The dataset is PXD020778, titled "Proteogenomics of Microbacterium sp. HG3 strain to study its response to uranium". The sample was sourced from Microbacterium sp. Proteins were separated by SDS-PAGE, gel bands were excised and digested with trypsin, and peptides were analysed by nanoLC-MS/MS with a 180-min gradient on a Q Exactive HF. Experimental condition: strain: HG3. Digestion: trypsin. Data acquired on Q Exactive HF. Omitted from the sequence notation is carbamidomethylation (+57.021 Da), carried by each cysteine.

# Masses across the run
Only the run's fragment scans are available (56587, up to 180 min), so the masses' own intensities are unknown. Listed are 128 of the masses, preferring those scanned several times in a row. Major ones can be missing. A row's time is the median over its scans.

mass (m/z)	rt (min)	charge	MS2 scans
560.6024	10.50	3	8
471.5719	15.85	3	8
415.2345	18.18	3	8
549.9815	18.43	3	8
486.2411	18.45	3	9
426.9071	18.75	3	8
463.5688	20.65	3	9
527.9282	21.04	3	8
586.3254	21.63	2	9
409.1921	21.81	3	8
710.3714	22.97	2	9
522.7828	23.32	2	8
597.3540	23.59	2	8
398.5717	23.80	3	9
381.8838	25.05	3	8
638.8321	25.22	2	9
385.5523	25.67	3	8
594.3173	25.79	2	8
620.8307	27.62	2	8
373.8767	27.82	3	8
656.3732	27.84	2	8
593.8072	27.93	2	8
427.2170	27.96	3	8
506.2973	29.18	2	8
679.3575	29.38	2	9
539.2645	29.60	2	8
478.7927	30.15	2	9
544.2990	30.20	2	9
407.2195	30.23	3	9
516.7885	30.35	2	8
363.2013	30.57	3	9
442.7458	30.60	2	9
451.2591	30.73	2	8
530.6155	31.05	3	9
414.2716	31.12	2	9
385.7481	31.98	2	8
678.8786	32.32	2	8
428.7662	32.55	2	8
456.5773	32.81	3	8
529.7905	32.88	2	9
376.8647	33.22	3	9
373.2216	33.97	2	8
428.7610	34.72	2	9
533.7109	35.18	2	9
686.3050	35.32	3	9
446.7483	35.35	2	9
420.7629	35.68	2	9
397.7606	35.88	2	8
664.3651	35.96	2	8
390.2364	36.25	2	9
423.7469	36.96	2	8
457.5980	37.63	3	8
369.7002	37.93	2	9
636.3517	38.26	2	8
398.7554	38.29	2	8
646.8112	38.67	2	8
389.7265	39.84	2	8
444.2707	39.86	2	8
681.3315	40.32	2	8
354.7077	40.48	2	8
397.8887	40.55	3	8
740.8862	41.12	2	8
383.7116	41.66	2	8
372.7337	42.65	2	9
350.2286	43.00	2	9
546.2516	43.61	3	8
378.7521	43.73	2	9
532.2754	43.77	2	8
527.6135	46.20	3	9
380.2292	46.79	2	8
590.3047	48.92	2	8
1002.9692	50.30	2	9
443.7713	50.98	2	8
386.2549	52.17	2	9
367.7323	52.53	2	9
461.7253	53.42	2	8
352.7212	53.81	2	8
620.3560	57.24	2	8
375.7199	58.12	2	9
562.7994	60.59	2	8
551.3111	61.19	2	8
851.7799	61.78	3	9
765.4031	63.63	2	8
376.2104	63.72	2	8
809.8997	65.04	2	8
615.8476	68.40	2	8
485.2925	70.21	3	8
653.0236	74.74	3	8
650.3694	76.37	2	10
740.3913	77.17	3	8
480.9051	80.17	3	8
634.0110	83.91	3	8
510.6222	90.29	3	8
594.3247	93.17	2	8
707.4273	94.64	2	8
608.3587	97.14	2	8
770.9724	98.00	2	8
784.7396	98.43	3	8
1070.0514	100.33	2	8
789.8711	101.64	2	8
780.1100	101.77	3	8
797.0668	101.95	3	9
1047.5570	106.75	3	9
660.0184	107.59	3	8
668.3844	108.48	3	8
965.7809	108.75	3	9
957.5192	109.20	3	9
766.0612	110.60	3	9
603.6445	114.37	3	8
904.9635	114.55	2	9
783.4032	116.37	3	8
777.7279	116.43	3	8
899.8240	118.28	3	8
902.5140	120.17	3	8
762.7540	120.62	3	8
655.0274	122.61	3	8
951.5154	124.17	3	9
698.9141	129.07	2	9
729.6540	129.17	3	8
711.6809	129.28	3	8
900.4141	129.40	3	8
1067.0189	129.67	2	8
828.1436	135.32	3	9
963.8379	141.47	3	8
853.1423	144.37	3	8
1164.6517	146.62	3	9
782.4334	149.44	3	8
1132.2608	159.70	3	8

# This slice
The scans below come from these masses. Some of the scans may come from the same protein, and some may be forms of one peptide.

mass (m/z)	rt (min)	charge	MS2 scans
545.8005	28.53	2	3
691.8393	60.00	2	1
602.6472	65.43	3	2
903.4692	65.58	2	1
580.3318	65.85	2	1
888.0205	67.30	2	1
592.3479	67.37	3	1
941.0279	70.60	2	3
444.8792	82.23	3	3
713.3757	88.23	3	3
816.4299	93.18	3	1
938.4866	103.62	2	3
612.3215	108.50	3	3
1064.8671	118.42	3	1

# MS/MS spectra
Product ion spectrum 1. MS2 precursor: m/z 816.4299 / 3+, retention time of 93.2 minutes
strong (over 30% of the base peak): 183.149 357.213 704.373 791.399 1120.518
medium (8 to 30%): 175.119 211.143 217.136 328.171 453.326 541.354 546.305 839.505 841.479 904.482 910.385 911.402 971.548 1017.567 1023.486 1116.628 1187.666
Potential peptides:
#1 KIDPGKVFDLTLPLEDAAEGYR 0.60
Assigned peaks: y1 +R at 175.119, y8 at 910.385, y9 +L at 1023.486, y10 +P at 1120.518, b3 +KID at 357.213

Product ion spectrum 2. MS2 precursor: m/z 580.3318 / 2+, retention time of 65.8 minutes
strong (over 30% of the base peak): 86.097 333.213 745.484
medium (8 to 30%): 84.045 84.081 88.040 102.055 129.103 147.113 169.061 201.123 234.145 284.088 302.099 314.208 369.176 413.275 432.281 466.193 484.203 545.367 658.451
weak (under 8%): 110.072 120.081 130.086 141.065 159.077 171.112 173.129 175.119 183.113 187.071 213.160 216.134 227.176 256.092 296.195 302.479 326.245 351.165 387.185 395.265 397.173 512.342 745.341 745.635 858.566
Potential peptides:
#1 EGDISLLVVSK 0.99
Assigned peaks: y1 +K at 147.113, y2 +S at 234.145, y3 +V at 333.213, y4 +V at 432.281, y5 +L at 545.367, y6 +L at 658.451, y7 +S at 745.484, y8 +I at 858.566, b2 +EG at 187.071, b3 +D at 302.099, y1-H2O at 129.103, y1-NH3 at 130.086, y2-H2O at 216.134, b2-H2O at 169.061, b3-H2O at 284.088, b4-H2O at 397.173, b5-H2O at 484.203, a1 at 102.055, a2 at 159.077, int IS-CO at 173.129, int IS-H2O at 183.113, int IS at 201.123, int LV at 213.160, int LL at 227.176, int ISL-H2O at 296.195, int ISL at 314.208, int LLV at 326.245, int SLLV at 413.275, immonium E-H2O at 84.045, immonium K-NH3 at 84.081, immonium L/I at 86.097, immonium D at 88.040

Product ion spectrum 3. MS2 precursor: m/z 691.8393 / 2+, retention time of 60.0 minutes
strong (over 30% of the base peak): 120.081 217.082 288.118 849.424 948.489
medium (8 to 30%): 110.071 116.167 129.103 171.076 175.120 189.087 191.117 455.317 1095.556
Potential peptides:
#1 SEAFVGNDQFLR 0.90
Assigned peaks: y1 +R at 175.120, y7 at 849.424, y8 +V at 948.489, y9 +F at 1095.556, b2 +SE at 217.082, b3 +A at 288.118, a2 at 189.087, immonium F at 120.081

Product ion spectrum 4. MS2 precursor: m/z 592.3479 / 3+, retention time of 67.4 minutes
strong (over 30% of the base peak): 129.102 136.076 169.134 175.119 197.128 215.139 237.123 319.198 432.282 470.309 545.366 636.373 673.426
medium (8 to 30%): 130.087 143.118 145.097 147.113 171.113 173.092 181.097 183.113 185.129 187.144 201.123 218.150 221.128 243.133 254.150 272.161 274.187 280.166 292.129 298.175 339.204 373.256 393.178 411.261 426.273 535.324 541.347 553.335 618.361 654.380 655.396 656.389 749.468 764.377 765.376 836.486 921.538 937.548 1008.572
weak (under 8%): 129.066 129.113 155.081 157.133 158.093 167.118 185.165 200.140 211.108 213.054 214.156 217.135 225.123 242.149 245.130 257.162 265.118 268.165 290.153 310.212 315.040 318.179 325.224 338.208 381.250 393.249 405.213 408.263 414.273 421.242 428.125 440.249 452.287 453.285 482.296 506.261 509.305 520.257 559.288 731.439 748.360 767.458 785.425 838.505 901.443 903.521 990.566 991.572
Potential peptides:
#1 EVKPVTIATYQILTAK 0.99
Assigned peaks: y1 +K at 147.113, y2 +A at 218.150, y3 +T at 319.198, y4 +L at 432.282, y5 +I at 545.366, y6 +Q at 673.426, y7 +Y at 836.486, y9 +AT at 1008.572, b5 at 553.335, b6 +T at 654.380, b7 +I at 767.458, b8 +A at 838.505, y1-H2O at 129.102, y1-NH3 at 130.087, y2-H2O at 200.140, y4-H2O at 414.273, y9-H2O at 990.566, b2-H2O at 211.108, b3-H2O at 339.204, b5-H2O at 535.324, b5-H2O^2+ at 268.165, b6-H2O at 636.373, b9-H2O at 921.538, a2 at 201.123, int PVT-H2O at 280.166, int PVT at 298.175, int VKP at 325.224, int TYQ at 393.178, int YQI at 405.213, int PVTI at 411.261, int KPVT at 426.273, int PVTIA at 482.296, int TYQI at 506.261, immonium Y at 136.076, y9-H2O isotope at 991.572
Likely interfering peptide: VATFPFMANGK (2+), giving b2 at 171.113, b3 at 272.161, y3 at 318.179, y5 at 520.257, y7 at 764.377

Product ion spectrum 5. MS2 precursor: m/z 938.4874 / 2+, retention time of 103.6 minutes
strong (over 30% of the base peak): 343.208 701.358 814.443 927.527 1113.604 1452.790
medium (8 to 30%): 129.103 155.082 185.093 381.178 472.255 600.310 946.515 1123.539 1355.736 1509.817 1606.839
Potential peptides:
#1 DPGPGPEIWLLTGAEPAR 0.99
Assigned peaks: y3 +PAR at 343.208, y4 +E at 472.255, y6 +GA at 600.310, y7 +T at 701.358, y8 +L at 814.443, y9 +L at 927.527, y10 +W at 1113.604, y12 +EI at 1355.736, y13 +P at 1452.790, y14 +G at 1509.817, a2 at 185.093, int PG at 155.082, int PGPE at 381.178

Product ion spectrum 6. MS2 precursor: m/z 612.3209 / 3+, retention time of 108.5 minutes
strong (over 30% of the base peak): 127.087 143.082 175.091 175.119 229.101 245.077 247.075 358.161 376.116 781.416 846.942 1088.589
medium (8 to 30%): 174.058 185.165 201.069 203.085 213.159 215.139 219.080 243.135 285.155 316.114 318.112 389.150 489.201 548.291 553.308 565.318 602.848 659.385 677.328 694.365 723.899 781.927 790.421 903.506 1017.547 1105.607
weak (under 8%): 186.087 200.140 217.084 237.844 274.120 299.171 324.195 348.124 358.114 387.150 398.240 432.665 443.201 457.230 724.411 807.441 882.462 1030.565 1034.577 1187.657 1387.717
Potential peptides:
#1 AAMDELVANLIEAYRR 0.99
Assigned peaks: y1 +R at 175.119, y4 +AYR at 565.318, y5 +E at 694.365, y6 +I at 807.441, y8 +NL at 1034.577, y9 +A at 1105.607, y9^2+ at 553.308, y10^2+ +V at 602.848, y11^2+ +L at 659.385, y12^2+ +E at 723.899, y13^2+ +D at 781.416, y14^2+ +M at 846.942, y15^2+ +A at 882.462, b2 +AA at 143.082, b3 +M at 274.120, b4 +D at 389.150, y4-NH3 at 548.291, y5-NH3 at 677.328, y6-NH3 at 790.421, y7-NH3 at 903.506, y8-NH3 at 1017.547, y9-NH3 at 1088.589, y10-NH3 at 1187.657, int AM-CO at 175.091, int LV-CO at 185.165, int AN at 186.087, int AM at 203.085, int LV at 213.159, int EL-CO at 215.139, int DE-CO at 217.084, int MD-CO at 219.080, int EL at 243.135, int DE at 245.077, int MD at 247.075, int VAN at 285.155, int ANL at 299.171, int AMD at 318.112, int DEL at 358.161, int MDE at 376.116, int LVAN at 398.240, int DELV at 457.230, int MDEL at 489.201

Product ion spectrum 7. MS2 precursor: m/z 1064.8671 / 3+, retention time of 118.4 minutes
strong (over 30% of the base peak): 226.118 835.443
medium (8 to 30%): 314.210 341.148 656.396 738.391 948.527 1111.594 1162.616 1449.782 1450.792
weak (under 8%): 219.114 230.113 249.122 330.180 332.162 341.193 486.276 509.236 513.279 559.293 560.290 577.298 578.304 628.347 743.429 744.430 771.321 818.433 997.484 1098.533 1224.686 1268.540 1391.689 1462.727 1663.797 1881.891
Potential peptides:
#1 TITPQDSVEDLIAFAEANDVDLPPQATHGK 0.90
Assigned peaks: y3 +HGK at 341.193, y5 +AT at 513.279, y7 +PQ at 738.391, y8 +P at 835.443, y9 +L at 948.527, y11 +VD at 1162.616, y13 +ND at 1391.689, y14 +A at 1462.727, int AF at 219.114, int PQ at 226.118, int PQD at 341.148

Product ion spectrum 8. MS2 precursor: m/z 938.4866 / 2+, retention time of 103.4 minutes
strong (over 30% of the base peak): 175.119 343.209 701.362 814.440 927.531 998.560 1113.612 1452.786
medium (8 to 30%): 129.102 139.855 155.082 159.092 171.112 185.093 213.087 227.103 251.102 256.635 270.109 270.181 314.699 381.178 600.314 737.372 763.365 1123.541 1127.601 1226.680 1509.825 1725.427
The same precursor as scan 5 and at about the same time. Recurring here: that scan's y3, y6, y7, y8, y9, y10, y13 and y14.
Potential peptides:
#1 DPGPGPEIWLLTGAEPAR 0.99
Assigned peaks: y1 +R at 175.119, y3 +PA at 343.209, y6 +GAE at 600.314, y7 +T at 701.362, y8 +L at 814.440, y9 +L at 927.531, y10 +W at 1113.612, y11 +I at 1226.680, y13 +PE at 1452.786, y14 +G at 1509.825, b2 +DP at 213.087, b3 +G at 270.109, b8 at 763.365, a2 at 185.093, int PG at 155.082, int PE at 227.103, int PGPE at 381.178, immonium W at 159.092

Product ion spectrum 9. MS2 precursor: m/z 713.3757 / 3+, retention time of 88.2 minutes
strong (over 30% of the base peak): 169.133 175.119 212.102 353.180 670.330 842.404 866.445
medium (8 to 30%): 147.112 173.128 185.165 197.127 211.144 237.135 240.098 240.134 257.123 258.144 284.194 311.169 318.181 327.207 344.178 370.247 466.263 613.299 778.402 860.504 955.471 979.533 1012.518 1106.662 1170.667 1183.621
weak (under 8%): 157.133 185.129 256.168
Potential peptides:
#1 VHGVYNPVLFGLGTAM[+15.9949]TFAK 0.99
Assigned peaks: y1 +K at 147.112, y4 +TFA at 466.263, y5 +M[+15.9949] at 613.299, y8 +GTA at 842.404, y10 +GL at 1012.518, b2 +VH at 237.135, b6 at 670.330, b8 +PV at 866.445, b9 +L at 979.533, b11 +FG at 1183.621, y8-CH4SO at 778.402, int NPV at 311.169, int LFG at 318.181

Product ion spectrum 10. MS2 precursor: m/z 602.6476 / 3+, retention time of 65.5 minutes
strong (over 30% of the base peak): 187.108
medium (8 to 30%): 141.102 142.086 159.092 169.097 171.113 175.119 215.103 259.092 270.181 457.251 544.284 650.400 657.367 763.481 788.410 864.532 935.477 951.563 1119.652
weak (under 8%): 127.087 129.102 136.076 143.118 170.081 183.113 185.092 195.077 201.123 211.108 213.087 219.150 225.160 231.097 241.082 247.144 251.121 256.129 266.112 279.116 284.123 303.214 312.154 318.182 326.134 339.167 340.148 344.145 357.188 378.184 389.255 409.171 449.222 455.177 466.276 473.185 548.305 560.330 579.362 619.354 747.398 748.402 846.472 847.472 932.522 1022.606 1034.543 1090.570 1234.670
Potential peptides:
#1 DVEEVDPASTLALYKR 0.99
Assigned peaks: y1 +R at 175.119, y2 +K at 303.214, y3 +Y at 466.276, y4 +L at 579.362, y5 +A at 650.400, y6 +L at 763.481, y7 +T at 864.532, y8 +S at 951.563, y9 +A at 1022.606, y10 +P at 1119.652, y10^2+ at 560.330, y11 +D at 1234.670, b2 +DV at 215.103, b3 +E at 344.145, b4 +E at 473.185, b3-H2O at 326.134, b4-H2O at 455.177, a2 at 187.108, int PA-CO at 141.102, int PA at 169.097, int DP-CO at 185.092, int DP at 213.087, int EE-CO at 231.097, int EE-H2O at 241.082, int PAS at 256.129, int EE at 259.092, int DPA at 284.123, int VDP at 312.154, immonium Y at 136.076

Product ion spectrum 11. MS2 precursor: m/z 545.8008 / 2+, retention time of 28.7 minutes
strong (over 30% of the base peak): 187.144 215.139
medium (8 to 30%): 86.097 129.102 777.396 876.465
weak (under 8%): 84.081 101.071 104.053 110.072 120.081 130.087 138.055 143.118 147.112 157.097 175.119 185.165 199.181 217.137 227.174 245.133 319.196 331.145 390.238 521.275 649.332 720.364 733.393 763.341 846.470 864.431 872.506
Potential peptides:
#1 TIVGAGAMAATK 0.99
Assigned peaks: y1 +K at 147.112, y3 +AT at 319.196, y4 +A at 390.238, y5 +M at 521.275, y7 +GA at 649.332, y8 +A at 720.364, y9 +G at 777.396, y10 +V at 876.465, b2 +TI at 215.139, y1-H2O at 129.102, y1-NH3 at 130.087, a2 at 187.144, int VG at 157.097, int AGAM at 331.145, immonium K-NH3 at 84.081, immonium L/I at 86.097, immonium M at 104.053

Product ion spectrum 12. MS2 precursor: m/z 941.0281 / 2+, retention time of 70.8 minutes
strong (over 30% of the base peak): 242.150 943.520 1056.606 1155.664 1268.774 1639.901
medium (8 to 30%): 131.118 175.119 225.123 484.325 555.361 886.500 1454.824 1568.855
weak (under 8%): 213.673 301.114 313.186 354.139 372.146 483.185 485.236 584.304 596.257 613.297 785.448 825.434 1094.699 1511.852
Potential peptides:
#1 LQAGGGELVIGTTEAPIVR 0.99
Assigned peaks: y1 +R at 175.119, y4 +PIV at 484.325, y5 +A at 555.361, y7 +TE at 785.448, y8 +T at 886.500, y9 +G at 943.520, y10 +I at 1056.606, y11 +V at 1155.664, y14 +GEL at 1454.824, y15 +G at 1511.852, y16 +G at 1568.855, y17 +A at 1639.901, b2 +LQ at 242.150, b3 +A at 313.186, b7 at 613.297, b2-NH3 at 225.123, int GGGE at 301.114

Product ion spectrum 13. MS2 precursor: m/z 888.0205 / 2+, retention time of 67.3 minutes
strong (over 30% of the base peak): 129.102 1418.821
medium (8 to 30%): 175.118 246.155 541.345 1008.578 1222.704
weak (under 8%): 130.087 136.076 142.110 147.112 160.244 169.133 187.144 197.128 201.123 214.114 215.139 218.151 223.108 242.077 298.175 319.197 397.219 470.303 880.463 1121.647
Same neutral mass as scan 4, at another charge and at about the same time. Shared peaks include that scan's y1, y2, y3 and y9.
Potential peptides:
#1 EVKPVTIATYQILTAK 0.90
Assigned peaks: y1 +K at 147.112, y2 +A at 218.151, y3 +T at 319.197, y9 at 1008.578, y10 +I at 1121.647, y11 +T at 1222.704, y13 +PV at 1418.821, y1-H2O at 129.102, y1-NH3 at 130.087, a2 at 201.123, int PVT at 298.175, immonium Y at 136.076

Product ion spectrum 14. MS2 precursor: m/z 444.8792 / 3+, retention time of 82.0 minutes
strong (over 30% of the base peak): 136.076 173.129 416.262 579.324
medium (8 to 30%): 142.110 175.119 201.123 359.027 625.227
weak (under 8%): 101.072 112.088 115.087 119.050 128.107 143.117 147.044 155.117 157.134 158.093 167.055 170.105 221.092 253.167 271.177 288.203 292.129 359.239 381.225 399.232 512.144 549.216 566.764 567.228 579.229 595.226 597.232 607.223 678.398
Potential peptides:
#1 GYASSQHQDAIR 0.50
Assigned peaks: y1 +R at 175.119, y2 +I at 288.203, y3 +A at 359.239, b2 +GY at 221.092, b3 +A at 292.129, y1-NH3 at 158.093, y2-NH3 at 271.177, immonium Q at 101.072, immonium R-NH3 at 112.088, immonium Y at 136.076

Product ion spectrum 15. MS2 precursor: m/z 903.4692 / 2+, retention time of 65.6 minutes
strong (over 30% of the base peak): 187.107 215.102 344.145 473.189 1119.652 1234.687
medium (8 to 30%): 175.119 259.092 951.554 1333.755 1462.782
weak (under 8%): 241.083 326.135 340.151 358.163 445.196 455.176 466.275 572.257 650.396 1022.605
Same neutral mass as scan 10, at another charge and at about the same time. The peaks in common include scan 10's b4, y1, y3, y5, y8, y9, y10 and y11.
Potential peptides:
#1 DVEEVDPASTLALYKR 0.99
Assigned peaks: y1 +R at 175.119, y3 +YK at 466.275, y5 +AL at 650.396, y8 +STL at 951.554, y9 +A at 1022.605, y10 +P at 1119.652, y11 +D at 1234.687, y12 +V at 1333.755, y13 +E at 1462.782, b2 +DV at 215.102, b3 +E at 344.145, b4 +E at 473.189, b5 +V at 572.257, b3-H2O at 326.135, b4-H2O at 455.176, a2 at 187.107, a4 at 445.196, int EE-H2O at 241.083, int EE at 259.092, int VEE-H2O at 340.151, int VEE at 358.163

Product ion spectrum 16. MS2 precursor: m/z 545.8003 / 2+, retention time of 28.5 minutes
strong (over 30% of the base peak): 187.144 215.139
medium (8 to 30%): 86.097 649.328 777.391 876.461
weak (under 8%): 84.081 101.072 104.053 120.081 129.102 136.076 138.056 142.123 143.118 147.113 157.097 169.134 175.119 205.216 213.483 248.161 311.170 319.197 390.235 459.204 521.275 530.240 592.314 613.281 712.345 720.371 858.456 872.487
Same precursor as scan 11 and at about the same time. The peaks in common include scan 11's y1, y3, y4, y5, y7, y8, y9 and y10.
Potential peptides:
#1 TIVGAGAMAATK 0.99
Assigned peaks: y1 +K at 147.113, y2 +T at 248.161, y3 +A at 319.197, y4 +A at 390.235, y5 +M at 521.275, y6 +A at 592.314, y7 +G at 649.328, y8 +A at 720.371, y9 +G at 777.391, y10 +V at 876.461, b2 +TI at 215.139, y1-H2O at 129.102, y10-H2O at 858.456, a2 at 187.144, int VG at 157.097, immonium K-NH3 at 84.081, immonium L/I at 86.097, immonium M at 104.053

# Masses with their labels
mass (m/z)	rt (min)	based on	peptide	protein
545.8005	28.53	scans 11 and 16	TIVGAGAMAATK	DEAD/DEAH box helicase (A0ACD4B3P9)
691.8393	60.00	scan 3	SEAFVGNDQFLR	-
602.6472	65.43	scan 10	DVEEVDPASTLALYKR	-
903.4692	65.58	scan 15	DVEEVDPASTLALYKR	-
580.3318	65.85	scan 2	EGDISLLVVSK	DEAD/DEAH box helicase (A0ACD4B3P9)
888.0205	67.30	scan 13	EVKPVTIATYQILTAK	DEAD/DEAH box helicase (A0ACD4B3P9)
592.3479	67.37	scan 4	EVKPVTIATYQILTAK	DEAD/DEAH box helicase (A0ACD4B3P9)
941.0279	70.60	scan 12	LQAGGGELVIGTTEAPIVR	-
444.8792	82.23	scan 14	GYASSQHQDAIR (only a guess)	-
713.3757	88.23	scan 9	VHGVYNPVLFGLGTAM[+15.9949]TFAK	-
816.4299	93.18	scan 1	KIDPGKVFDLTLPLEDAAEGYR (uncertain)	-
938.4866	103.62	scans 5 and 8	DPGPGPEIWLLTGAEPAR	-
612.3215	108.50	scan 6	AAMDELVANLIEAYRR	-
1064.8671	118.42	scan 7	TITPQDSVEDLIAFAEANDVDLPPQATHGK	-

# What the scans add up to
- Scans 2, 4, 11, 13 and 16: 3 peptides of DEAD/DEAH box helicase (NMQ05_13525, A0ACD4B3P9, Microbacterium maritypicum). These scans cover residues 210-221, 261-276 and 452-462 of its 546 residues.